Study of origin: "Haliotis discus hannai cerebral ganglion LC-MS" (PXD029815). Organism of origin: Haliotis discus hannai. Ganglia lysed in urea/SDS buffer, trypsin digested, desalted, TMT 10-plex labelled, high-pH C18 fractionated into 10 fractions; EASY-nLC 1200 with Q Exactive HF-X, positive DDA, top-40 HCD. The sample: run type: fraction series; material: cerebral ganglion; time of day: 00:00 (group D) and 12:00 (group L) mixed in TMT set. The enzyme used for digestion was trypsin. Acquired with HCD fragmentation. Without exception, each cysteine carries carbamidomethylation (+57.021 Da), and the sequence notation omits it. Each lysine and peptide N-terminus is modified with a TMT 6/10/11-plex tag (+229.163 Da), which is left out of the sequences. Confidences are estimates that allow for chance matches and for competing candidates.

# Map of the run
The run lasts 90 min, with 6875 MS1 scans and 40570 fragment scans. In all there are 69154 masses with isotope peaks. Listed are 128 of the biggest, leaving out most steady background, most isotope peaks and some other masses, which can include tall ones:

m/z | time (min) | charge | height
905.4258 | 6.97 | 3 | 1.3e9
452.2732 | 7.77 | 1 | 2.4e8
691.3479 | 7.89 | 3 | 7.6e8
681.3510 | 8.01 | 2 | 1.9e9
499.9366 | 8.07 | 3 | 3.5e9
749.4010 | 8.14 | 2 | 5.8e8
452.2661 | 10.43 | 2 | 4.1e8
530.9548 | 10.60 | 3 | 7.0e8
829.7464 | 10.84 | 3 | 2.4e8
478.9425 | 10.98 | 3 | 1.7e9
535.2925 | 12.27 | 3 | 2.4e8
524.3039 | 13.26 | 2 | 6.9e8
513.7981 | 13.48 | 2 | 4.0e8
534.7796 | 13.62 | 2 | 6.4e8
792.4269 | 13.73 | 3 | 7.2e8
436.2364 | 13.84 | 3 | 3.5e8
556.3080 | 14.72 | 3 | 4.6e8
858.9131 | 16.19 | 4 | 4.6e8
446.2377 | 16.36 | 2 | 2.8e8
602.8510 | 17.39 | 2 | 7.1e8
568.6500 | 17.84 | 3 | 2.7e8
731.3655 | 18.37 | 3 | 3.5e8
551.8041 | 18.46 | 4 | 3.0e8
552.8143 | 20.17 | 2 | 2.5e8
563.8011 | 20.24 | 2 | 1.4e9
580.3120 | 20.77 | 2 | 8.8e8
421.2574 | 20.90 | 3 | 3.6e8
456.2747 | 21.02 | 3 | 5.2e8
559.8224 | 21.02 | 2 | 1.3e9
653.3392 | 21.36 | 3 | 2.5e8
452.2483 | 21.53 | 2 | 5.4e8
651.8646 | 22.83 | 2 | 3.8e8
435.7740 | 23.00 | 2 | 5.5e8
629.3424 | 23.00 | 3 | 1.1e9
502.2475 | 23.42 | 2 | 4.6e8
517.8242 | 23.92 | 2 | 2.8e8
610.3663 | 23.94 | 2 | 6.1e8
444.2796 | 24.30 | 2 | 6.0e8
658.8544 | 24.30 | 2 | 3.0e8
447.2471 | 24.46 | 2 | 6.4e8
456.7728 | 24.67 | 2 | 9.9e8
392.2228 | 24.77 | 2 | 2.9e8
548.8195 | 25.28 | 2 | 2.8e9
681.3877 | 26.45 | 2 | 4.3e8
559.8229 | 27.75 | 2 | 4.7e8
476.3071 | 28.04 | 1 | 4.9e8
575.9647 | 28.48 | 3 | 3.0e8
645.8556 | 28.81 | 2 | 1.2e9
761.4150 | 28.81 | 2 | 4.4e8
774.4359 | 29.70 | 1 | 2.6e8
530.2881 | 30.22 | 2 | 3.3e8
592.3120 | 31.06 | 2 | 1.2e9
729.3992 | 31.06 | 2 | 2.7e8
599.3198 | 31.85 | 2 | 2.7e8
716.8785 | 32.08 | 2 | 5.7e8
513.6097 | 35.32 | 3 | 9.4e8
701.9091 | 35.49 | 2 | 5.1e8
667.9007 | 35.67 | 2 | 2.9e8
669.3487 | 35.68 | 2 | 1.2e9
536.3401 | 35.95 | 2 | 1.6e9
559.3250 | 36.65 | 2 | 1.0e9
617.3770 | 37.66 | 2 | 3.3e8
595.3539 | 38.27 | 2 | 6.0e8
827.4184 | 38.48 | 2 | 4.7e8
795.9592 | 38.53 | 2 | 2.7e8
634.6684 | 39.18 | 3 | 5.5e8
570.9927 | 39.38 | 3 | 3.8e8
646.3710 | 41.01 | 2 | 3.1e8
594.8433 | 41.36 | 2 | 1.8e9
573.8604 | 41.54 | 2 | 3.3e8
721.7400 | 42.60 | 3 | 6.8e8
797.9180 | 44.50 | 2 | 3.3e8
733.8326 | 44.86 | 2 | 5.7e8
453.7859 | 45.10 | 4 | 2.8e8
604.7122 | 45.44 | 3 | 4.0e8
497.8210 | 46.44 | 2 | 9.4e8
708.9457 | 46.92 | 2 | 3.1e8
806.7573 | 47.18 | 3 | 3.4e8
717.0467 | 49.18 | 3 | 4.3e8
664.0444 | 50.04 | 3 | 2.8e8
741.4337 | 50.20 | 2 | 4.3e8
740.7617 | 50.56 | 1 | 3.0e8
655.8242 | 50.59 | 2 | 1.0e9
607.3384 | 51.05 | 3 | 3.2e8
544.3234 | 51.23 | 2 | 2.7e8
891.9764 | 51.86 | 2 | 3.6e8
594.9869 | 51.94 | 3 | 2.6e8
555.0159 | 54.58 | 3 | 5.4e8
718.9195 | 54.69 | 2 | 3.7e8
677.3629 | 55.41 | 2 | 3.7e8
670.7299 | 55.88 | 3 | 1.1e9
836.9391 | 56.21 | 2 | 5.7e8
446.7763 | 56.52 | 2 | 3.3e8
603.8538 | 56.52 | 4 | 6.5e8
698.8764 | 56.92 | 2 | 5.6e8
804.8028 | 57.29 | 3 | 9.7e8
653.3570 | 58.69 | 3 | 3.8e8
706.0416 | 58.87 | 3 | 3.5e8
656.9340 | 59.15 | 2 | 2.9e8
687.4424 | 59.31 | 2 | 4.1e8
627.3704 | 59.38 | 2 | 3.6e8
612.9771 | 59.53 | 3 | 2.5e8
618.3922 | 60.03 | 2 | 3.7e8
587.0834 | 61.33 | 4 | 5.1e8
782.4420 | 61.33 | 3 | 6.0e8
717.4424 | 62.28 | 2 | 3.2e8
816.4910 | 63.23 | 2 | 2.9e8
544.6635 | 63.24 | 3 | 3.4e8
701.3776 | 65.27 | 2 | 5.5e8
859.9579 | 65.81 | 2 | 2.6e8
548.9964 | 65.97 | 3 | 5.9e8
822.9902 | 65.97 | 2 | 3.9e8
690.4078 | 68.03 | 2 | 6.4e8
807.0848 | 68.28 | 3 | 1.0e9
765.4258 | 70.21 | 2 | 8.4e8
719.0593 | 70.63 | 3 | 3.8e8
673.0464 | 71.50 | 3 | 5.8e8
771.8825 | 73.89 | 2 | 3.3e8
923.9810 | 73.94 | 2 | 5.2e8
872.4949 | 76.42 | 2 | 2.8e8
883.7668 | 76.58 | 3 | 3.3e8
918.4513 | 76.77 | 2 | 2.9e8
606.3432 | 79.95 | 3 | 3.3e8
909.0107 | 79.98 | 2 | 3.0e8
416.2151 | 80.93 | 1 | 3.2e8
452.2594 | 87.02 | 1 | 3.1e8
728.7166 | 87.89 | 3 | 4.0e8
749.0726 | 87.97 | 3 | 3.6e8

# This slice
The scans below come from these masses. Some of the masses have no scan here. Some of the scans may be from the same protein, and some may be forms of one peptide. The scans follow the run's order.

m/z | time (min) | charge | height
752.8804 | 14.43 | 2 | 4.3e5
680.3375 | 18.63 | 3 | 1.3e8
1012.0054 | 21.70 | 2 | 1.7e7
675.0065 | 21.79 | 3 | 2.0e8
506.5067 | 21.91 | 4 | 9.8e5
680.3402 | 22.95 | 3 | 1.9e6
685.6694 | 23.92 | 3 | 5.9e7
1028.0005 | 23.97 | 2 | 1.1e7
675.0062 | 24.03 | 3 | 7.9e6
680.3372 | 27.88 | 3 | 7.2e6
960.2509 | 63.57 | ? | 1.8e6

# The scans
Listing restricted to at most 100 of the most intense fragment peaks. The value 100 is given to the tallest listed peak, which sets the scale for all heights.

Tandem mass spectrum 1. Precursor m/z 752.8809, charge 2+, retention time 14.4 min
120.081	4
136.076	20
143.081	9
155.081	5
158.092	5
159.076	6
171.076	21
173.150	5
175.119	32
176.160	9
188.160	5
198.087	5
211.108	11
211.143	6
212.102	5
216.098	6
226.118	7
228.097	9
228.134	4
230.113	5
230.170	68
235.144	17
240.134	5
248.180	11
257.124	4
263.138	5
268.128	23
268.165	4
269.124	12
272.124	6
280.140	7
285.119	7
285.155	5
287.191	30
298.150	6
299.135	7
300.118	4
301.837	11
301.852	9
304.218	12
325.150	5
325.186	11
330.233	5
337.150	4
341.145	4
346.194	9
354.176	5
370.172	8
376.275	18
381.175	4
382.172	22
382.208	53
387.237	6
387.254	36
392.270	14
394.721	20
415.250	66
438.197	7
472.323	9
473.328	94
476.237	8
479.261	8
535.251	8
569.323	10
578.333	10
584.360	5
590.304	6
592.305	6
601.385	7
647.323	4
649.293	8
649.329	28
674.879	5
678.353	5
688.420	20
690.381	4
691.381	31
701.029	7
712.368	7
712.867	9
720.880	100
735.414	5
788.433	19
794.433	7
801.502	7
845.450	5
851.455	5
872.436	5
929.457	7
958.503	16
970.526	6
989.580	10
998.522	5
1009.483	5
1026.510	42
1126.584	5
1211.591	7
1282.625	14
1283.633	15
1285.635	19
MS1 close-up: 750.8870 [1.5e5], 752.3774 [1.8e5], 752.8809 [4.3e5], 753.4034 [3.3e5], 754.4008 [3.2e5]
Top hit: GQPGPQGFQGM[Oxidation]R
Posterior probability: 99%
Explained peaks:
120.08,imm(F)
158.09,y1-NH3
175.12,y1
230.17,whole tag
287.19,b1
387.25,a2
415.25,b2
569.32,b4
590.30,y5-CH4SO
647.32,y6-CH4SO
720.88,parent-CH4SO++
794.43,b6
851.46,b7
872.44,y8-CH4SO
929.46,y9-CH4SO
970.53,a8
998.52,b8
1026.51,y10-CH4SO
1126.58,b9

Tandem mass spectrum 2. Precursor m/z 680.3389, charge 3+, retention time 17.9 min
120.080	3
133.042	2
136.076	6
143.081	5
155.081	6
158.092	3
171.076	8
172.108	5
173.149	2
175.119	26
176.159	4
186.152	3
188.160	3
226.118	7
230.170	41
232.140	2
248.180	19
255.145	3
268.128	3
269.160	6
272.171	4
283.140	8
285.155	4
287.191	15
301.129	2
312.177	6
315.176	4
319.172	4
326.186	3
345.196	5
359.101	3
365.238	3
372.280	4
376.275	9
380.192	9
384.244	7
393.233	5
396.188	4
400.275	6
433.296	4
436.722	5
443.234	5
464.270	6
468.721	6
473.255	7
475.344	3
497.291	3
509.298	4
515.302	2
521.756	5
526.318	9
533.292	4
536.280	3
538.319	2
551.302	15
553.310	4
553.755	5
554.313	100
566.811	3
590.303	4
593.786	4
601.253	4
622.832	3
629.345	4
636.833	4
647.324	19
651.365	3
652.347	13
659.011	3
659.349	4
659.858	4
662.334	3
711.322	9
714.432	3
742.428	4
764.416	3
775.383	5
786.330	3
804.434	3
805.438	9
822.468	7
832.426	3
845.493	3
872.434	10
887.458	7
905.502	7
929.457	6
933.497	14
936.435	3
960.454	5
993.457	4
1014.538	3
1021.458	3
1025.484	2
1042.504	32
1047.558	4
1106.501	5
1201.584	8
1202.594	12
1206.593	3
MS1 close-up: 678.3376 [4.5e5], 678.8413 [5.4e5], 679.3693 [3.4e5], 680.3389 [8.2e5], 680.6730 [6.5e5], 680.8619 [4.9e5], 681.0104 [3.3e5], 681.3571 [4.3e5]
Top hit: GPP[Oxidation]GPPGQP[Oxidation]GPQGFQGM[Oxidation]R
Posterior probability: 75%
Explained peaks:
120.08,imm(F)
158.09,y1-NH3
175.12,y1
230.17,whole tag
268.13,internal-PP[Oxidation]G
283.14,internal-PGQ
287.19,b1
315.18,y3-CH4SO
380.19,internal-PPGQ
384.24,b2
396.19,internal-PGQP[Oxidation]
436.72,y8-CH4SO++
443.23,y4-CH4SO
468.72,y8++
497.29,b3
521.76,y10-CH4SO++
526.32,a4
553.76,y10++
554.31,b4
590.30,y5-CH4SO
647.32,y6-CH4SO
651.37,b5
711.32,y6
775.38,y7-CH4SO
805.44,b7
872.43,y8-CH4SO
905.50,a8
929.46,y9-CH4SO
933.50,b8
936.44,y8
993.46,y9
1042.50,y10-CH4SO
1106.50,y10

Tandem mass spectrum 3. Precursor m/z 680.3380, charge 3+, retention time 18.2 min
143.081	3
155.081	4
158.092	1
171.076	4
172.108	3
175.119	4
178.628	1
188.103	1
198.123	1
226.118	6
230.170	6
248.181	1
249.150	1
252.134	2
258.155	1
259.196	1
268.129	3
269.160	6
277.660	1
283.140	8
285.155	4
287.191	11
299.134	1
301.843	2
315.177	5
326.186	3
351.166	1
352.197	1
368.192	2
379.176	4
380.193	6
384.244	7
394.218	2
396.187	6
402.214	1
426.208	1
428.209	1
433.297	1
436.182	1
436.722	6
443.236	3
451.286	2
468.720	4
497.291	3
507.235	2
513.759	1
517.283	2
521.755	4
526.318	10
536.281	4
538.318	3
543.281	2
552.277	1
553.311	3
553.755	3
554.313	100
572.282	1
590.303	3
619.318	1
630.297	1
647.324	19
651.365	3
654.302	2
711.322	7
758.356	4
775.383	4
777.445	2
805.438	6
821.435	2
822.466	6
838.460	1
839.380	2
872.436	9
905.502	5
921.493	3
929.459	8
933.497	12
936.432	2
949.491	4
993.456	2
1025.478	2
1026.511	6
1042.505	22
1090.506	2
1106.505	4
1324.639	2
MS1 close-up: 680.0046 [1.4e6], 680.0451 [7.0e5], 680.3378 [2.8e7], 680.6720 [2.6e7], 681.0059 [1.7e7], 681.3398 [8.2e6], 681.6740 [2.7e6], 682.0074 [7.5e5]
Top hit: GPP[Oxidation]GPPGQP[Oxidation]GPQGFQGM[Oxidation]R
Posterior probability: 70%
Explained peaks:
143.08,internal-P[Oxidation]G-CO
155.08,internal-GP
158.09,y1-NH3
171.08,internal-P[Oxidation]G
175.12,y1
198.12,internal-PQ-CO
226.12,internal-PQ
230.17,whole tag
252.13,internal-GPP
258.16,y2-CH4SO
259.20,a1
268.13,internal-PP[Oxidation]G
283.14,internal-PGQ
287.19,b1
299.13,internal-GQP[Oxidation]
315.18,y3-CH4SO
379.18,y3
380.19,internal-PPGQ
384.24,b2
396.19,internal-PGQP[Oxidation]
436.72,y8-CH4SO++
443.24,y4-CH4SO
468.72,y8++
497.29,b3
507.24,y4
521.76,y10-CH4SO++
526.32,a4
553.76,y10++
554.31,b4
590.30,y5-CH4SO
647.32,y6-CH4SO
651.37,b5
654.30,y5
711.32,y6
775.38,y7-CH4SO
777.45,a7
805.44,b7
839.38,y7
872.44,y8-CH4SO
905.50,a8
929.46,y9-CH4SO
933.50,b8
936.43,y8
993.46,y9
1042.51,y10-CH4SO
1106.51,y10
1324.64,y13-CH4SO

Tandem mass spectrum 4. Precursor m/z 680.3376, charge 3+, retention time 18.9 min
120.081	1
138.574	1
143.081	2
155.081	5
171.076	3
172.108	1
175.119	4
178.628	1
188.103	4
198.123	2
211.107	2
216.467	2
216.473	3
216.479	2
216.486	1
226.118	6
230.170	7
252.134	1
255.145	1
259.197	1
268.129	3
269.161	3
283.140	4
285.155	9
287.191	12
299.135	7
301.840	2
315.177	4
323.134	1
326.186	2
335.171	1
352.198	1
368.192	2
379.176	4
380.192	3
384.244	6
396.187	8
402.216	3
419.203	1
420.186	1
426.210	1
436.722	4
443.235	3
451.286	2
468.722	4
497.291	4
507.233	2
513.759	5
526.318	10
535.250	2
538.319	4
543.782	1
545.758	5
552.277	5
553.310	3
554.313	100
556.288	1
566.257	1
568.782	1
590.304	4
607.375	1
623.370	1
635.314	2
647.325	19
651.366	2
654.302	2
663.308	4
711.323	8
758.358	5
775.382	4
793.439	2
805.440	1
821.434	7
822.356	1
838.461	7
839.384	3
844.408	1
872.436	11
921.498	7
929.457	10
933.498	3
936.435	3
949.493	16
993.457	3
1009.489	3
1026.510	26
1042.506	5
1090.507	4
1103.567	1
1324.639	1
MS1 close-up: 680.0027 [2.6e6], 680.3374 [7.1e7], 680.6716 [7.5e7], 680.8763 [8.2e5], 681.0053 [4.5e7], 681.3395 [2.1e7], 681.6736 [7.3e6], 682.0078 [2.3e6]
Compared with scan 1, this peptide measures about 534.24 Da heavier. Recurring here: scan 1's b1 and y1. Shifted by that mass: that scan's b2 to 949.49 (b8 here), b4 to 1103.57 (b10 here).
Top hit: GPP[Oxidation]GPP[Oxidation]GQPGPQGFQGM[Oxidation]R
Posterior probability: 75%
Explained peaks:
120.08,imm(F)
143.08,internal-P[Oxidation]G-CO
155.08,internal-GP
171.08,internal-P[Oxidation]G
175.12,y1
198.12,internal-QP-CO
211.11,internal-PP[Oxidation]
226.12,internal-QP
230.17,whole tag
252.13,internal-PGP
259.20,a1
268.13,internal-PP[Oxidation]G
283.14,internal-GQP
287.19,b1
299.14,internal-P[Oxidation]GQ
315.18,y3-CH4SO
379.18,y3
380.19,internal-QPGP
384.24,b2
396.19,internal-PP[Oxidation]GQ
436.72,y8-CH4SO++
443.24,y4-CH4SO
468.72,y8++
497.29,b3
507.23,y4
513.76,y10-CH4SO++
526.32,a4
535.25,internal-PP[Oxidation]GPP[Oxidation]G
545.76,y10++
554.31,b4
566.26,internal-P[Oxidation]GPP[Oxidation]GQ
590.30,y5-CH4SO
623.37,a5
647.33,y6-CH4SO
651.37,b5
654.30,y5
711.32,y6
775.38,y7-CH4SO
793.44,a7
821.43,b7
822.36,y7-NH3
839.38,y7
872.44,y8-CH4SO
921.50,a8
929.46,y9-CH4SO
936.44,y8
949.49,b8
993.46,y9
1026.51,y10-CH4SO
1090.51,y10
1103.57,b10
1324.64,y13-CH4SO

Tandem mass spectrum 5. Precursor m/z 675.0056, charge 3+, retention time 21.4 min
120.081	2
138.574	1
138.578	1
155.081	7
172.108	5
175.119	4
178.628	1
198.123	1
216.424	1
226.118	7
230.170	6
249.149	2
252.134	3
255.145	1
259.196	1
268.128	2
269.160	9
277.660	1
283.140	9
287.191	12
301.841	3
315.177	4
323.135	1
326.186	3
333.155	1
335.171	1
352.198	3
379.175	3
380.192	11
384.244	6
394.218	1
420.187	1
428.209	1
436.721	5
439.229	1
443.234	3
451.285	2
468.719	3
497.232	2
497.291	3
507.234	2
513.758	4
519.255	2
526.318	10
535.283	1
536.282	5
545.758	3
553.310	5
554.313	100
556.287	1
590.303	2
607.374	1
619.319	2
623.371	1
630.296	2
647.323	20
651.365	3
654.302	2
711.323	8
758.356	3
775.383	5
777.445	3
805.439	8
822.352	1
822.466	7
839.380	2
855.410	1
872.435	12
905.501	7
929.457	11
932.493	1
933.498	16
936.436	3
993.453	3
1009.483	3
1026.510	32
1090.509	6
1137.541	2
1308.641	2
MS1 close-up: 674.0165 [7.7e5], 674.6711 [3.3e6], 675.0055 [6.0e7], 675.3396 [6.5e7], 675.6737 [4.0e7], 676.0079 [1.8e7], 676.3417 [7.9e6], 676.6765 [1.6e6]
Compared with scan 1, the neutral mass is about 518.25 Da heavier. Recurring here: that scan's b1 and y1. Moved by the same mass: that scan's b2 to 933.50 (b8 here).
Top hit: GPP[Oxidation]GPPGQPGPQGFQGM[Oxidation]R
Posterior probability: 75%
Explained peaks:
120.08,imm(F)
155.08,internal-GP
175.12,y1
198.12,internal-QP-CO
226.12,internal-QP
230.17,whole tag
252.13,internal-GPP
259.20,a1
268.13,internal-PP[Oxidation]G
283.14,internal-PGQ
287.19,b1
315.18,y3-CH4SO
333.16,internal-QGF
379.18,y3
380.19,internal-PPGQ
384.24,b2
436.72,y8-CH4SO++
443.23,y4-CH4SO
468.72,y8++
497.23,y9++
497.29,b3
507.23,y4
513.76,y10-CH4SO++
519.26,internal-PP[Oxidation]GPPG
526.32,a4
545.76,y10++
554.31,b4
590.30,y5-CH4SO
623.37,a5
647.32,y6-CH4SO
651.37,b5
654.30,y5
711.32,y6
775.38,y7-CH4SO
777.45,a7
805.44,b7
822.35,y7-NH3
839.38,y7
872.44,y8-CH4SO
905.50,a8
929.46,y9-CH4SO
933.50,b8
936.44,y8
993.45,y9
1026.51,y10-CH4SO
1090.51,y10
1308.64,y13-CH4SO

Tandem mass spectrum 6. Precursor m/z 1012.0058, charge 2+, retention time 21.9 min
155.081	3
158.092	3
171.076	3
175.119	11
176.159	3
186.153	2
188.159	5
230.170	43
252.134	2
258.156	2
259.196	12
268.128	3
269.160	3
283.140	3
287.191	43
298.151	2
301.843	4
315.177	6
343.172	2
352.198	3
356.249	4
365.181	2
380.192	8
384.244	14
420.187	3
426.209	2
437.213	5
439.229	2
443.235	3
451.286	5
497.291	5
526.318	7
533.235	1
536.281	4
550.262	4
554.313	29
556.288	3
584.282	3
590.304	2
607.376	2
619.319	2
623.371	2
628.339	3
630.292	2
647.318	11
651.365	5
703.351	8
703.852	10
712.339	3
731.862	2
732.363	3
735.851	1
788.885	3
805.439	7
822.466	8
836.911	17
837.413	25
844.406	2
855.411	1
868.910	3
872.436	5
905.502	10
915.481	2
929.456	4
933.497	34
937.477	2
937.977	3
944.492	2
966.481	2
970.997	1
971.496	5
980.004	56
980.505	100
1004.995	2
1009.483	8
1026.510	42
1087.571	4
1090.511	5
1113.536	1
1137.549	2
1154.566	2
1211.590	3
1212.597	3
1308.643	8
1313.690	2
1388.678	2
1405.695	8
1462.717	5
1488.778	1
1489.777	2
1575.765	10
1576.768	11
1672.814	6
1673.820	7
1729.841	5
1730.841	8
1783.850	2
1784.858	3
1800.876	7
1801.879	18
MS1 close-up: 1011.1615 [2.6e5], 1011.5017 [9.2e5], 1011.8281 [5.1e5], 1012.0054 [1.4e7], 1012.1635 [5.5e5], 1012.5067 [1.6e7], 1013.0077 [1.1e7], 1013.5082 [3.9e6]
Against scan 1, the neutral mass is about 518.25 Da heavier. Recurring here: scan 1's b1 and y1. Moved by the same mass: scan 1's b2 to 933.50 (b8 here), b4 to 1087.57 (b10 here).
Top hit: GPP[Oxidation]GPPGQPGPQGFQGM[Oxidation]R
Posterior probability: 50%
Close rivals: GPP[Oxidation]GPPGQPGP[Oxidation]QGFQGMR (15%); GPP[Oxidation]GPPGQP[Oxidation]GPQGFQGMR (10%)
Too few site-determining ions to place the modification firmly.
Explained peaks, taking the likeliest candidate:
158.09,y1-NH3
175.12,y1
230.17,whole tag
252.13,internal-GPP
258.16,y2-CH4SO
259.20,a1
268.13,internal-PP[Oxidation]G
283.14,internal-PGQ
287.19,b1
315.18,y3-CH4SO
356.25,a2
365.18,internal-PP[Oxidation]GP
380.19,internal-PPGQ
384.24,b2
437.21,internal-PGQPG
443.24,y4-CH4SO
497.29,b3
526.32,a4
550.26,internal-P[Oxidation]GPPGQ
554.31,b4
584.28,internal-PGPQGF
590.30,y5-CH4SO
623.37,a5
651.37,b5
805.44,b7
836.91,y17-CH4SO++
837.41,y17-CH4SO++ iso1
868.91,y17++
872.44,y8-CH4SO
905.50,a8
915.48,b8-H2O
929.46,y9-CH4SO
933.50,b8
980.00,parent-CH4SO++
980.51,parent-CH4SO++ iso1
1026.51,y10-CH4SO
1087.57,b10
1090.51,y10
1154.57,y11-CH4SO
1211.59,y12-CH4SO
1212.60,y12-CH4SO iso1
1308.64,y13-CH4SO
1405.70,y14-CH4SO
1462.72,y15-CH4SO
1575.77,y16-CH4SO
1576.77,y16-CH4SO iso1
1672.81,y17-CH4SO
1673.82,y17-CH4SO iso1

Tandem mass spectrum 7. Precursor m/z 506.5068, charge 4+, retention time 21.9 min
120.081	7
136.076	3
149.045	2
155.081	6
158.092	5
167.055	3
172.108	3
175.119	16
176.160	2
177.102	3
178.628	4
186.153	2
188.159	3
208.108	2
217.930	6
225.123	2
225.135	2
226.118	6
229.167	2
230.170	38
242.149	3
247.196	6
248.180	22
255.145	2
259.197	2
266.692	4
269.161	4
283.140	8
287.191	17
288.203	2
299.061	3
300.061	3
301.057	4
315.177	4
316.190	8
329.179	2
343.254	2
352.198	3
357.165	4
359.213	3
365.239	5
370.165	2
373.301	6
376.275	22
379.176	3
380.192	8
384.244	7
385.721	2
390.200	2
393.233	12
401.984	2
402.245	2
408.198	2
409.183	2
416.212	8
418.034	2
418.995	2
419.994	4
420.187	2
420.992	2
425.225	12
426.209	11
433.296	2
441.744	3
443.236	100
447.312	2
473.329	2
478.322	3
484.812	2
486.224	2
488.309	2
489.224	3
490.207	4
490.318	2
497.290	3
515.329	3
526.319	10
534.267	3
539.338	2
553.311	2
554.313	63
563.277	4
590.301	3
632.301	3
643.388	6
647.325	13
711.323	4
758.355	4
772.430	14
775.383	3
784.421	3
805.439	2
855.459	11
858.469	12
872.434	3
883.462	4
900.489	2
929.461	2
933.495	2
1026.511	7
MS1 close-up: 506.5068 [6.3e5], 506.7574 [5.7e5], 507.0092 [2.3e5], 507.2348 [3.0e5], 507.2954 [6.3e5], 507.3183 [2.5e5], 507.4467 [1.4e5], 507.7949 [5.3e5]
Compared with scan 1, this peptide measures about 518.25 Da heavier. Shared peaks include scan 1's b1 and y1. Moved by the same mass: that scan's b2 to 933.50 (b8 here).
Top hit: GPP[Oxidation]GPPGQPGPQGFQGM[Oxidation]R
Posterior probability: 75%
Explained peaks:
120.08,imm(F)
158.09,y1-NH3
175.12,y1
230.17,whole tag
259.20,a1
283.14,internal-PGQ
287.19,b1
315.18,y3-CH4SO
379.18,y3
380.19,internal-PPGQ
384.24,b2
443.24,y4-CH4SO
489.22,y4-H2O
490.21,y4-NH3
497.29,b3
526.32,a4
534.27,internal-PPGQPG
554.31,b4
590.30,y5-CH4SO
647.33,y6-CH4SO
711.32,y6
775.38,y7-CH4SO
805.44,b7
872.43,y8-CH4SO
929.46,y9-CH4SO
933.50,b8
1026.51,y10-CH4SO

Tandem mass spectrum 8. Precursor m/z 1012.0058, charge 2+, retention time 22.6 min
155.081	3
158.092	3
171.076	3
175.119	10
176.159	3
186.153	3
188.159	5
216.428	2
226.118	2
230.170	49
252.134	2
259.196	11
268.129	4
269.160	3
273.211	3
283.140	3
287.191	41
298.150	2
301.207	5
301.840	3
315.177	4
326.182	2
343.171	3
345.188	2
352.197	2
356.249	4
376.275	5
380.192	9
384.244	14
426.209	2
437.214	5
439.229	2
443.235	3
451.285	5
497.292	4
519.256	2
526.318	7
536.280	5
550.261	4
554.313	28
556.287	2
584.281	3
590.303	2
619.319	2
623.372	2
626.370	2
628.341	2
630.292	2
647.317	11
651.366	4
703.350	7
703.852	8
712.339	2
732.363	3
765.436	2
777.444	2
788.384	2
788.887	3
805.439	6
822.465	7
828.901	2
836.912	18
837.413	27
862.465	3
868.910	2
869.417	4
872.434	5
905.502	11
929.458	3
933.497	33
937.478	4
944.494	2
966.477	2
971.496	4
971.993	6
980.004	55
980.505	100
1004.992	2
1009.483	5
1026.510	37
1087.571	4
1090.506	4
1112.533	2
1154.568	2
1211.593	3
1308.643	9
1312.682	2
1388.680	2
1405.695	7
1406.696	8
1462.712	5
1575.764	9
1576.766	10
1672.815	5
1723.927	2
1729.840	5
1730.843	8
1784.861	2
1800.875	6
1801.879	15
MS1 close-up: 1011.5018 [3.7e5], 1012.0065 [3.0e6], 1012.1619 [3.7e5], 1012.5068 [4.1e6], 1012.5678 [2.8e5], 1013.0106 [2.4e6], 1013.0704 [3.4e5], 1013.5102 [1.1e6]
Compared with scan 1, the neutral mass is about 518.25 Da heavier. Recurring here: scan 1's b1 and y1. Shifted by that mass: scan 1's b2 to 933.50 (b8 here), b4 to 1087.57 (b10 here), b6 to 1312.68 (b12 here).
Top hit: GPP[Oxidation]GPPGQPGPQGFQGM[Oxidation]R
Posterior probability: 85%
Explained peaks:
158.09,y1-NH3
175.12,y1
230.17,whole tag
252.13,internal-GPP
259.20,a1
268.13,internal-PP[Oxidation]G
283.14,internal-PGQ
287.19,b1
315.18,y3-CH4SO
356.25,a2
380.19,internal-PPGQ
384.24,b2
437.21,internal-PGQPG
443.24,y4-CH4SO
497.29,b3
519.26,internal-PP[Oxidation]GPPG
526.32,a4
550.26,internal-P[Oxidation]GPPGQ
554.31,b4
584.28,internal-PGPQGF
590.30,y5-CH4SO
623.37,a5
651.37,b5
777.44,a7
805.44,b7
836.91,y17-CH4SO++
837.41,y17-CH4SO++ iso1
868.91,y17++
869.42,y17++ iso1
872.43,y8-CH4SO
905.50,a8
929.46,y9-CH4SO
933.50,b8
980.00,parent-CH4SO++
980.51,parent-CH4SO++ iso1
1026.51,y10-CH4SO
1087.57,b10
1090.51,y10
1154.57,y11-CH4SO
1211.59,y12-CH4SO
1308.64,y13-CH4SO
1312.68,b12
1405.70,y14-CH4SO
1406.70,y14-CH4SO iso1
1462.71,y15-CH4SO
1575.76,y16-CH4SO
1576.77,y16-CH4SO iso1
1672.82,y17-CH4SO

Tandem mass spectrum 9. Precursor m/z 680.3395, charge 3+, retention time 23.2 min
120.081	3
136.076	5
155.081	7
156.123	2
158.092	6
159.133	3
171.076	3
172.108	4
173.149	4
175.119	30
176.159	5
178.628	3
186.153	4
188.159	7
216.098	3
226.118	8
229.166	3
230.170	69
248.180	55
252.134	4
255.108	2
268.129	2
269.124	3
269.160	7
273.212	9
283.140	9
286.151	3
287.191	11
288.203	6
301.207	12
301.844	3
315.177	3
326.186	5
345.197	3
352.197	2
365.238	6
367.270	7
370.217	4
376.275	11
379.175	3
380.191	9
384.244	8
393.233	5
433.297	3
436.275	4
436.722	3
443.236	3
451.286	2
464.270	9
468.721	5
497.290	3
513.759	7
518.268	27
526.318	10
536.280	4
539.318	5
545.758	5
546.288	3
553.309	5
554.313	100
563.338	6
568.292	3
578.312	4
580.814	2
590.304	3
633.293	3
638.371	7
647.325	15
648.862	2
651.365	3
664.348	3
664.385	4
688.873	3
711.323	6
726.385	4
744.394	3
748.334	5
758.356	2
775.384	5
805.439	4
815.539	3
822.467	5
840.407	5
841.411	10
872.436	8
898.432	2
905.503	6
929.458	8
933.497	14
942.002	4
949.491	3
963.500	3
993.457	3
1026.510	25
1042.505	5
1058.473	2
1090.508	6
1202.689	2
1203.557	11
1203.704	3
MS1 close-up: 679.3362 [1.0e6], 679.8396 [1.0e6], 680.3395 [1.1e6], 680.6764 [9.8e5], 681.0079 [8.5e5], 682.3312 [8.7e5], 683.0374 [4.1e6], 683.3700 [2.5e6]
Top hit: GPP[Oxidation]GPP[Oxidation]GQPGPQGFQGM[Oxidation]R
Posterior probability: 40%
Close rivals: GPP[Oxidation]GPPGQP[Oxidation]GPQGFQGM[Oxidation]R (30%)
Too few site-determining ions to place the modification firmly.
Explained peaks, taking the likeliest candidate:
120.08,imm(F)
158.09,y1-NH3
175.12,y1
230.17,whole tag
252.13,internal-PGP
268.13,internal-PP[Oxidation]G
283.14,internal-GQP
287.19,b1
315.18,y3-CH4SO
379.18,y3
380.19,internal-QPGP
384.24,b2
436.72,y8-CH4SO++
443.24,y4-CH4SO
468.72,y8++
497.29,b3
513.76,y10-CH4SO++
526.32,a4
545.76,y10++
554.31,b4
590.30,y5-CH4SO
647.33,y6-CH4SO
651.37,b5
711.32,y6
775.38,y7-CH4SO
872.44,y8-CH4SO
929.46,y9-CH4SO
949.49,b8
993.46,y9
1026.51,y10-CH4SO
1090.51,y10

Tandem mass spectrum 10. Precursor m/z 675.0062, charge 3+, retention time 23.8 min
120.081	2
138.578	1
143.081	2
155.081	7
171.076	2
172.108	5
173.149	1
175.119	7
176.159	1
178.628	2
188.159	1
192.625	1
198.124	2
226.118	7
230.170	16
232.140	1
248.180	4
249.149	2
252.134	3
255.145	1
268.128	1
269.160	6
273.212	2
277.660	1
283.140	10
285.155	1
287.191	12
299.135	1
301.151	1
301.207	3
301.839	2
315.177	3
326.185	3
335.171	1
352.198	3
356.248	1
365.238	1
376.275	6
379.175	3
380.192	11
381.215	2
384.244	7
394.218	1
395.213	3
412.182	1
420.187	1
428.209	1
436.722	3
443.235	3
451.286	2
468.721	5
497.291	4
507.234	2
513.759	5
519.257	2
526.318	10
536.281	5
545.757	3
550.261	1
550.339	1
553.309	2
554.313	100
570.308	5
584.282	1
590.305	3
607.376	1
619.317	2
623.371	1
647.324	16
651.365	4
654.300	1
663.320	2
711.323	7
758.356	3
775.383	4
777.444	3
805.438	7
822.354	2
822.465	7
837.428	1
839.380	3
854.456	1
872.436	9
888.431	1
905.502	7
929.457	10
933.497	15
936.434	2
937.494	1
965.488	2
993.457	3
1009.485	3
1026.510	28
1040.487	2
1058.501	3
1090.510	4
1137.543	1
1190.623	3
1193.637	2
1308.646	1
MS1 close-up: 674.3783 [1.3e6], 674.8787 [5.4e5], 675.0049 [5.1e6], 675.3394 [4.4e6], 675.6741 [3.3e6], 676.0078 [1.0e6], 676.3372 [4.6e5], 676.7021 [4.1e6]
The same neutral mass as scan 8, at another charge. Recurring here: scan 8's b2, b3, b4, b5, b7, b8, y1 and y10.
Top hit: GPP[Oxidation]GPPGQPGPQGFQGM[Oxidation]R
Posterior probability: 90%
Explained peaks:
120.08,imm(F)
143.08,internal-P[Oxidation]G-CO
155.08,internal-GP
171.08,internal-P[Oxidation]G
175.12,y1
198.12,internal-QP-CO
226.12,internal-QP
230.17,whole tag
252.13,internal-GPP
268.13,internal-PP[Oxidation]G
283.14,internal-PGQ
287.19,b1
315.18,y3-CH4SO
356.25,a2
379.18,y3
380.19,internal-PPGQ
384.24,b2
436.72,y8-CH4SO++
443.24,y4-CH4SO
468.72,y8++
497.29,b3
507.23,y4
513.76,y10-CH4SO++
519.26,internal-PP[Oxidation]GPPG
526.32,a4
545.76,y10++
550.26,internal-P[Oxidation]GPPGQ
554.31,b4
584.28,internal-PGPQGF
590.31,y5-CH4SO
623.37,a5
647.32,y6-CH4SO
651.37,b5
654.30,y5
711.32,y6
775.38,y7-CH4SO
777.44,a7
805.44,b7
822.35,y7-NH3
839.38,y7
872.44,y8-CH4SO
905.50,a8
929.46,y9-CH4SO
933.50,b8
936.43,y8
993.46,y9
1026.51,y10-CH4SO
1090.51,y10
1308.65,y13-CH4SO

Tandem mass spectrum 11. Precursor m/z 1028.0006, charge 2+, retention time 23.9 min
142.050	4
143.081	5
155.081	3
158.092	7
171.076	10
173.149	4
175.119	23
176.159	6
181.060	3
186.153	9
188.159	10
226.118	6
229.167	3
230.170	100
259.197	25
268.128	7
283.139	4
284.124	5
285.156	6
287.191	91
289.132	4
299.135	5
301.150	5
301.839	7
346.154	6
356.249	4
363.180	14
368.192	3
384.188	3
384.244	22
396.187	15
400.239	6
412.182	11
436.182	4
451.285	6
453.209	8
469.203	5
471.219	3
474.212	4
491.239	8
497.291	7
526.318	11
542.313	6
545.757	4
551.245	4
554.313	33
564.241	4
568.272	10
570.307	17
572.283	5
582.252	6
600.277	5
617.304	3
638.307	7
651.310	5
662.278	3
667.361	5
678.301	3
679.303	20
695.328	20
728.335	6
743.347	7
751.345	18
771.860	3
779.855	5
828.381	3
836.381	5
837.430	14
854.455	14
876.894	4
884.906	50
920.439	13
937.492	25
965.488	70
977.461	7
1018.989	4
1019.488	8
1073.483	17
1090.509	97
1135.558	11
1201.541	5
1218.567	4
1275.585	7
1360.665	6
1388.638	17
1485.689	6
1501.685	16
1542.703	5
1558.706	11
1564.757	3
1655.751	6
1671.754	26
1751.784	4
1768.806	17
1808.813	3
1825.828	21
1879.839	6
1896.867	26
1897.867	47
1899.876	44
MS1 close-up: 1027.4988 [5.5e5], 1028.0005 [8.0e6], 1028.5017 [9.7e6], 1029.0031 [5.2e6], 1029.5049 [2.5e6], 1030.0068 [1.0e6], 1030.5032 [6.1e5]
Relative to scan 8, the neutral mass is about 31.99 Da heavier. Recurring here: scan 8's b1, b2, b3, b4, y1 and y10. Moved by the same mass, divided by the ion's charge: scan 8's b7 to 837.43, b8 to 965.49, y17++ to 884.91.
Top hit: GPP[Oxidation]GP[Oxidation]P[Oxidation]GQP[Oxidation]GPQGFQGMR
Posterior probability: 70%
Explained peaks:
143.08,internal-P[Oxidation]G-CO
155.08,internal-GP
158.09,y1-NH3
171.08,internal-P[Oxidation]G
175.12,y1
226.12,internal-PQ
230.17,whole tag
259.20,a1
268.13,internal-PP[Oxidation]G
283.14,internal-GPQ
284.12,internal-P[Oxidation]GP[Oxidation]
287.19,b1
289.13,y2-NH3
299.14,internal-P[Oxidation]GQ
346.15,y3-NH3
356.25,a2
363.18,y3
384.24,b2
396.19,internal-QP[Oxidation]GP
412.18,internal-P[Oxidation]P[Oxidation]GQ
453.21,internal-P[Oxidation]GPQG
469.20,internal-P[Oxidation]GQP[Oxidation]G
474.21,y4-NH3
491.24,y4
497.29,b3
526.32,a4
545.76,y10++
551.25,internal-PP[Oxidation]GP[Oxidation]P[Oxidation]G
554.31,b4
582.25,internal-P[Oxidation]GP[Oxidation]P[Oxidation]GQ
600.28,internal-P[Oxidation]GPQGF
638.31,y5
667.36,b5
678.30,y6-NH3
695.33,y6
751.35,y14++
779.86,y15++
836.38,y16++
837.43,b7
884.91,y17++
920.44,y8
937.49,a8
965.49,b8
977.46,y9
1018.99,parent-H2O++
1019.49,parent-NH3++
1073.48,y10-NH3
1090.51,y10
1135.56,b10
1201.54,y11-NH3
1218.57,y11
1275.59,y12
1360.67,b12
1388.64,y13
1501.69,y14
1558.71,y15
1564.76,b14
1671.75,y16
1751.78,y17-NH3
1768.81,y17

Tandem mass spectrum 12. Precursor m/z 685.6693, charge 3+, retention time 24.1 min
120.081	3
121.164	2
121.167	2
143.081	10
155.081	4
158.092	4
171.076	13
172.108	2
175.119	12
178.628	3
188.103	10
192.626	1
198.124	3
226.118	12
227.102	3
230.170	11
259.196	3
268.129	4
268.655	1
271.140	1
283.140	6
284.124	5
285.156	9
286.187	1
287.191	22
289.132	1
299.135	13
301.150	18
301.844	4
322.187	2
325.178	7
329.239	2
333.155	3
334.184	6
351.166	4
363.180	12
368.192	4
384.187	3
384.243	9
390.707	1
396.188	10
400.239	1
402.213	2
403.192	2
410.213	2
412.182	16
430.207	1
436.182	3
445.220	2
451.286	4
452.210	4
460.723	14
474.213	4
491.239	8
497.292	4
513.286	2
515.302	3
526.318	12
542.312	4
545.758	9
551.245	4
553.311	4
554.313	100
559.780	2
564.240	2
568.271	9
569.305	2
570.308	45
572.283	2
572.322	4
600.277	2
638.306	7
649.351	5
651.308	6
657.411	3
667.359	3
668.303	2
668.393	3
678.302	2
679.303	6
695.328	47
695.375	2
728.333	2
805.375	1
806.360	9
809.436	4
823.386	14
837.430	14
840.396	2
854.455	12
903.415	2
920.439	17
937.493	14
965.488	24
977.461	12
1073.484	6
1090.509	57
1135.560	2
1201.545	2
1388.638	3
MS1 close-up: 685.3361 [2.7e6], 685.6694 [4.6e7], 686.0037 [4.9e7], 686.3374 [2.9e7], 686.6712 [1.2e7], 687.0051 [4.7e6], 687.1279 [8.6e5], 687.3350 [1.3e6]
Relative to scan 8, the neutral mass is about 31.99 Da heavier. Shared peaks include scan 8's b1, b2, b3, b4, y1 and y10. Shifted by that mass: that scan's b7 to 837.43, b8 to 965.49.
Top hit: GPP[Oxidation]GP[Oxidation]P[Oxidation]GQP[Oxidation]GPQGFQGMR
Posterior probability: 60%
Close rivals: GP[Oxidation]P[Oxidation]GPP[Oxidation]GQP[Oxidation]GPQGFQGMR (15%)
Too few site-determining ions to place the modification firmly.
Explained peaks, taking the likeliest candidate:
120.08,imm(F)
143.08,internal-P[Oxidation]G-CO
155.08,internal-GP
158.09,y1-NH3
171.08,internal-P[Oxidation]G
175.12,y1
198.12,internal-PQ-CO
226.12,internal-PQ
227.10,internal-P[Oxidation]P[Oxidation]
230.17,whole tag
259.20,a1
268.13,internal-PP[Oxidation]G
283.14,internal-GPQ
284.12,internal-P[Oxidation]GP[Oxidation]
287.19,b1
289.13,y2-NH3
299.14,internal-P[Oxidation]GQ
333.16,internal-QGF
363.18,y3
384.24,b2
396.19,internal-QP[Oxidation]GP
412.18,internal-P[Oxidation]P[Oxidation]GQ
430.21,internal-PQGF
452.21,y8-NH3++
460.72,y8++
474.21,y4-NH3
491.24,y4
497.29,b3
526.32,a4
545.76,y10++
551.25,internal-PP[Oxidation]GP[Oxidation]P[Oxidation]G
554.31,b4
600.28,internal-P[Oxidation]GPQGF
638.31,y5
649.35,b5-H2O
667.36,b5
678.30,y6-NH3
695.33,y6
806.36,y7-NH3
809.44,a7
823.39,y7
837.43,b7
903.42,y8-NH3
920.44,y8
937.49,a8
965.49,b8
977.46,y9
1073.48,y10-NH3
1090.51,y10
1135.56,b10
1201.55,y11-NH3
1388.64,y13

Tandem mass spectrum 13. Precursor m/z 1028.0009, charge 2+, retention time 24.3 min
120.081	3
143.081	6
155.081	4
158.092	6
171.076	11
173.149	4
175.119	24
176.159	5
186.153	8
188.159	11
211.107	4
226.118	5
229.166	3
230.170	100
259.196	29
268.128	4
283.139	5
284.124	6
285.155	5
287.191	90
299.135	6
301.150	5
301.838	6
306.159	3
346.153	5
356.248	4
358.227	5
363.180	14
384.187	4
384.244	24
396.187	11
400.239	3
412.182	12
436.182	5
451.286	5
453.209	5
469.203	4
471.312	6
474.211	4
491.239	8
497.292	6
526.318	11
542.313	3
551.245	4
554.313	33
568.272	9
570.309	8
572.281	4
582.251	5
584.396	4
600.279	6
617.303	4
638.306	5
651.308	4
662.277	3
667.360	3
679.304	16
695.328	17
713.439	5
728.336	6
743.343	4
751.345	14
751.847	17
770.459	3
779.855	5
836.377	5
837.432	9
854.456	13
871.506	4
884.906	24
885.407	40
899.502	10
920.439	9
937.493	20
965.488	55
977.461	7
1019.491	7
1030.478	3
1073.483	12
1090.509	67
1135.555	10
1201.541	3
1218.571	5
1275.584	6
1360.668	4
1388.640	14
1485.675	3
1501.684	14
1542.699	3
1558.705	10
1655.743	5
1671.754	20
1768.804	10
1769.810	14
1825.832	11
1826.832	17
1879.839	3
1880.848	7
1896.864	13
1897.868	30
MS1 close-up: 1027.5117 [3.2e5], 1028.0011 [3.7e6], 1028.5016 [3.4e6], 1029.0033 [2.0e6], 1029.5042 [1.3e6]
Relative to scan 8, the neutral mass is about 31.99 Da heavier. The peaks in common include scan 8's b1, b2, b3, b4, y1 and y10. Moved by the same mass, divided by the ion's charge: scan 8's b7 to 837.43, b8 to 965.49, y17++ to 884.91.
Top hit: GPP[Oxidation]GP[Oxidation]P[Oxidation]GQP[Oxidation]GPQGFQGMR
Posterior probability: 75%
Explained peaks:
120.08,imm(F)
143.08,internal-P[Oxidation]G-CO
155.08,internal-GP
158.09,y1-NH3
171.08,internal-P[Oxidation]G
175.12,y1
211.11,internal-PP[Oxidation]
226.12,internal-PQ
230.17,whole tag
259.20,a1
268.13,internal-PP[Oxidation]G
283.14,internal-GPQ
284.12,internal-P[Oxidation]GP[Oxidation]
287.19,b1
299.14,internal-P[Oxidation]GQ
306.16,y2
346.15,y3-NH3
356.25,a2
363.18,y3
384.24,b2
396.19,internal-QP[Oxidation]GP
412.18,internal-P[Oxidation]P[Oxidation]GQ
453.21,internal-P[Oxidation]GPQG
469.20,internal-P[Oxidation]GQP[Oxidation]G
474.21,y4-NH3
491.24,y4
497.29,b3
526.32,a4
551.25,internal-PP[Oxidation]GP[Oxidation]P[Oxidation]G
554.31,b4
582.25,internal-P[Oxidation]GP[Oxidation]P[Oxidation]GQ
600.28,internal-P[Oxidation]GPQGF
638.31,y5
667.36,b5
695.33,y6
751.35,y14++
751.85,y14++ iso1
779.86,y15++
836.38,y16++
837.43,b7
884.91,y17++
885.41,y17++ iso1
920.44,y8
937.49,a8
965.49,b8
977.46,y9
1019.49,parent-NH3++
1073.48,y10-NH3
1090.51,y10
1135.56,b10
1201.54,y11-NH3
1218.57,y11
1275.58,y12
1360.67,b12
1388.64,y13
1501.68,y14
1558.71,y15
1671.75,y16
1768.80,y17
1769.81,y17 iso1

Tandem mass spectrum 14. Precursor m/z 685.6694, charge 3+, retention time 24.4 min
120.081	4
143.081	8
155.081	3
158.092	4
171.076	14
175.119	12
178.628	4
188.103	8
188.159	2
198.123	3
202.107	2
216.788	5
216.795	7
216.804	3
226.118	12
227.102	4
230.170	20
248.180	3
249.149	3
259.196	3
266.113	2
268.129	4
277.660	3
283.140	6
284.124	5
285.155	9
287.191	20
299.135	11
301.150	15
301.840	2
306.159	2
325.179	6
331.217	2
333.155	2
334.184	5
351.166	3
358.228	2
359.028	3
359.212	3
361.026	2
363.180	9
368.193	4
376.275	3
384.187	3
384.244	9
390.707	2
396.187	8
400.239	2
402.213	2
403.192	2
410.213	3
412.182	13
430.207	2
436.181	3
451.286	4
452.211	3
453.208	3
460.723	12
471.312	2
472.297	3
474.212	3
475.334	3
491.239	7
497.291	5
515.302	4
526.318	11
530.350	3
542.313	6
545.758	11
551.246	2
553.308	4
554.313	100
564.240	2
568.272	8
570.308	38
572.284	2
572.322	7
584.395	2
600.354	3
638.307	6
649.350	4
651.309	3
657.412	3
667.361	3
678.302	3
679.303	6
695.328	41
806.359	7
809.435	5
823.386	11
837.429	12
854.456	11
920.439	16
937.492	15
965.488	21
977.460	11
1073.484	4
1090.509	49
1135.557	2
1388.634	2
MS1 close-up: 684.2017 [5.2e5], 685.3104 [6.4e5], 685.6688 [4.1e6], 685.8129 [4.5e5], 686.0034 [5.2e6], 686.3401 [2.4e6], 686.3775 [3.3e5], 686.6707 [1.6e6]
Compared with scan 8, the neutral mass is about 31.99 Da heavier. The peaks in common include that scan's b1, b2, b3, b4, y1 and y10. Shifted by that mass: that scan's b7 to 837.43, b8 to 965.49.
Top hit: GPP[Oxidation]GP[Oxidation]P[Oxidation]GQP[Oxidation]GPQGFQGMR
Posterior probability: 70%
Explained peaks:
120.08,imm(F)
143.08,internal-P[Oxidation]G-CO
155.08,internal-GP
158.09,y1-NH3
171.08,internal-P[Oxidation]G
175.12,y1
198.12,internal-PQ-CO
226.12,internal-PQ
227.10,internal-P[Oxidation]P[Oxidation]
230.17,whole tag
259.20,a1
268.13,internal-PP[Oxidation]G
283.14,internal-GPQ
284.12,internal-P[Oxidation]GP[Oxidation]
287.19,b1
299.14,internal-P[Oxidation]GQ
306.16,y2
333.16,internal-QGF
363.18,y3
384.24,b2
396.19,internal-QP[Oxidation]GP
412.18,internal-P[Oxidation]P[Oxidation]GQ
430.21,internal-PQGF
452.21,y8-NH3++
453.21,internal-P[Oxidation]GPQG
460.72,y8++
474.21,y4-NH3
491.24,y4
497.29,b3
526.32,a4
545.76,y10++
551.25,internal-PP[Oxidation]GP[Oxidation]P[Oxidation]G
554.31,b4
638.31,y5
649.35,b5-H2O
667.36,b5
678.30,y6-NH3
695.33,y6
806.36,y7-NH3
809.44,a7
823.39,y7
837.43,b7
920.44,y8
937.49,a8
965.49,b8
977.46,y9
1073.48,y10-NH3
1090.51,y10
1135.56,b10
1388.63,y13

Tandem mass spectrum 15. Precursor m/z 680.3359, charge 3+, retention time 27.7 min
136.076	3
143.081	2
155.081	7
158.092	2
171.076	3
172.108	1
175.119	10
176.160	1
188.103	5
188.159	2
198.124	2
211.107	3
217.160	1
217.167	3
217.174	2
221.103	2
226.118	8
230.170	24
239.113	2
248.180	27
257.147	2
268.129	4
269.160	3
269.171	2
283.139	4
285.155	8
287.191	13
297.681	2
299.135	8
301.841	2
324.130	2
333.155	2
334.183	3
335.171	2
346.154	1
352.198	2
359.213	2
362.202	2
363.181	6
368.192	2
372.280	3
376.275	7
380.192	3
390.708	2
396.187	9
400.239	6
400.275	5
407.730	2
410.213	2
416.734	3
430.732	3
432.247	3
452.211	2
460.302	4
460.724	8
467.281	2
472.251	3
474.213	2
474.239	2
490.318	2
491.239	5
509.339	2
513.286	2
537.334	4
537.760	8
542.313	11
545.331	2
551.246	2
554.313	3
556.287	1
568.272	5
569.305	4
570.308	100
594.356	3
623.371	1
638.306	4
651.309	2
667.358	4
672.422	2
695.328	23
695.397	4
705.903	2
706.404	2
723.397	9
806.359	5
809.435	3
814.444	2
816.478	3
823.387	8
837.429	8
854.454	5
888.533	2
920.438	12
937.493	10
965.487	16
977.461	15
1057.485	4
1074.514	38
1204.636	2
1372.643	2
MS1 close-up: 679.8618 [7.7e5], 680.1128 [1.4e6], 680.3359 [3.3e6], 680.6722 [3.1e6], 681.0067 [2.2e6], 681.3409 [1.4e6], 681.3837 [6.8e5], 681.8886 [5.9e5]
Relative to scan 8, this peptide measures about 15.99 Da heavier. Shared peaks include that scan's b1 and y1. Moved by the same mass: scan 8's b2 to 400.24, b3 to 513.29, b4 to 570.31, b5 to 667.36.
Top hit: GP[Oxidation]P[Oxidation]GPP[Oxidation]GQPGPQGFQGMR
Posterior probability: 75%
Explained peaks:
143.08,internal-P[Oxidation]G-CO
155.08,internal-GP
158.09,y1-NH3
171.08,internal-P[Oxidation]G
175.12,y1
198.12,internal-QP-CO
211.11,internal-PP[Oxidation]
226.12,internal-QP
230.17,whole tag
268.13,internal-P[Oxidation]GP
283.14,internal-GQP
287.19,b1
299.14,internal-P[Oxidation]GQ
333.16,internal-QGF
346.15,y3-NH3
363.18,y3
380.19,internal-QPGP
396.19,internal-PP[Oxidation]GQ
400.24,b2
452.21,y8-NH3++
460.72,y8++
474.21,y4-NH3
491.24,y4
513.29,b3
537.76,y10++
542.31,a4
551.25,internal-P[Oxidation]P[Oxidation]GPP[Oxidation]G
570.31,b4
638.31,y5
667.36,b5
695.33,y6
806.36,y7-NH3
809.44,a7
823.39,y7
837.43,b7
920.44,y8
937.49,a8
965.49,b8
977.46,y9
1057.49,y10-NH3
1074.51,y10
1372.64,y13

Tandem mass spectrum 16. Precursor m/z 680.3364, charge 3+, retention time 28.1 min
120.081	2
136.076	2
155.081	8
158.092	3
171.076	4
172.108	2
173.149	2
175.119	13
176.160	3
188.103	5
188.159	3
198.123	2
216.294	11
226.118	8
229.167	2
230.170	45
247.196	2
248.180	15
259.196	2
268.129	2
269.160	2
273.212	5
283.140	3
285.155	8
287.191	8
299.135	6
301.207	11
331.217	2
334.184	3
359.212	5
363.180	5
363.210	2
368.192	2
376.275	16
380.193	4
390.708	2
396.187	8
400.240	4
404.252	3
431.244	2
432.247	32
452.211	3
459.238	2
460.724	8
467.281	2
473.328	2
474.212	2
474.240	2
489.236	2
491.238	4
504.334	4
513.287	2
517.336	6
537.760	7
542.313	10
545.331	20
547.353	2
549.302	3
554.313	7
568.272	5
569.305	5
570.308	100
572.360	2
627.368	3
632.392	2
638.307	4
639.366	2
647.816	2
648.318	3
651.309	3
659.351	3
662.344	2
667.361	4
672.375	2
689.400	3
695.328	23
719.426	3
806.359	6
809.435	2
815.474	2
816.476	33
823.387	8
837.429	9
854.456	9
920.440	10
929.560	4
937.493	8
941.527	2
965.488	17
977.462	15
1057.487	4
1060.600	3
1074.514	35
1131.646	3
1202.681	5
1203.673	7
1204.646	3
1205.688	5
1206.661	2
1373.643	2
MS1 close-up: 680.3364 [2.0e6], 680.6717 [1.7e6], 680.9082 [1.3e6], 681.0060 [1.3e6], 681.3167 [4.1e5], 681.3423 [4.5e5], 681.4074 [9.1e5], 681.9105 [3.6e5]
Compared with scan 8, this peptide measures about 15.99 Da heavier. Recurring here: that scan's b1 and y1. Shifted by that mass: scan 8's b2 to 400.24, b3 to 513.29, b4 to 570.31, b5 to 667.36.
Top hit: GP[Oxidation]P[Oxidation]GPP[Oxidation]GQPGPQGFQGMR
Posterior probability: 75%
Explained peaks:
120.08,imm(F)
155.08,internal-GP
158.09,y1-NH3
171.08,internal-P[Oxidation]G
175.12,y1
198.12,internal-QP-CO
226.12,internal-QP
230.17,whole tag
259.20,a1
268.13,internal-P[Oxidation]GP
283.14,internal-GQP
287.19,b1
299.14,internal-P[Oxidation]GQ
363.18,y3
380.19,internal-QPGP
396.19,internal-PP[Oxidation]GQ
400.24,b2
452.21,y8-NH3++
460.72,y8++
474.21,y4-NH3
489.24,y9++
491.24,y4
513.29,b3
537.76,y10++
542.31,a4
570.31,b4
638.31,y5
639.37,a5
667.36,b5
695.33,y6
806.36,y7-NH3
809.44,a7
823.39,y7
837.43,b7
920.44,y8
937.49,a8
965.49,b8
977.46,y9
1057.49,y10-NH3
1074.51,y10

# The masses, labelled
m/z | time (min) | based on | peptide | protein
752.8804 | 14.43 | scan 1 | GQPGPQGFQGM[Oxidation]R | Type I collagen (A0A3G1ZIU1)
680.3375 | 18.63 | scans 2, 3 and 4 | GPP[Oxidation]GPP[Oxidation]GQPGPQGFQGM[Oxidation]R (uncertain) | Type I collagen (A0A3G1ZIU1), if the peptide is right
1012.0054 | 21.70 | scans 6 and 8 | GPP[Oxidation]GPPGQPGPQGFQGM[Oxidation]R | Type I collagen (A0A3G1ZIU1)
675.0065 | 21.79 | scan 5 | GPP[Oxidation]GPPGQPGPQGFQGM[Oxidation]R (uncertain) | Type I collagen (A0A3G1ZIU1), if the peptide is right
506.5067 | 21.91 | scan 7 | GPP[Oxidation]GPPGQPGPQGFQGM[Oxidation]R (uncertain) | Type I collagen (A0A3G1ZIU1), if the peptide is right
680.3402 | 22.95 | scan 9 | GPP[Oxidation]GPP[Oxidation]GQPGPQGFQGM[Oxidation]R (only a guess) | Type I collagen (A0A3G1ZIU1), if the peptide is right
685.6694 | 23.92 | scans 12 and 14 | GPP[Oxidation]GP[Oxidation]P[Oxidation]GQP[Oxidation]GPQGFQGMR (uncertain) | Type I collagen (A0A3G1ZIU1), if the peptide is right
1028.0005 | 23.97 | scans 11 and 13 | GPP[Oxidation]GP[Oxidation]P[Oxidation]GQP[Oxidation]GPQGFQGMR (uncertain) | Type I collagen (A0A3G1ZIU1), if the peptide is right
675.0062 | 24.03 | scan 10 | GPP[Oxidation]GPPGQPGPQGFQGM[Oxidation]R | Type I collagen (A0A3G1ZIU1)
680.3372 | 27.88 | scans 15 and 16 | GP[Oxidation]P[Oxidation]GPP[Oxidation]GQPGPQGFQGMR (uncertain) | Type I collagen (A0A3G1ZIU1), if the peptide is right
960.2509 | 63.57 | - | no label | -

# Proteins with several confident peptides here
- Scans 1, 8 and 10: 2 peptides of Type I collagen (A0A3G1ZIU1, Haliotis discus). These scans cover residues 124-141 of its 1378 residues. Scans 2, 3, 4, 5, 6, 7, 9, 11, 12, 13, 14, 15 and 16 may belong here too.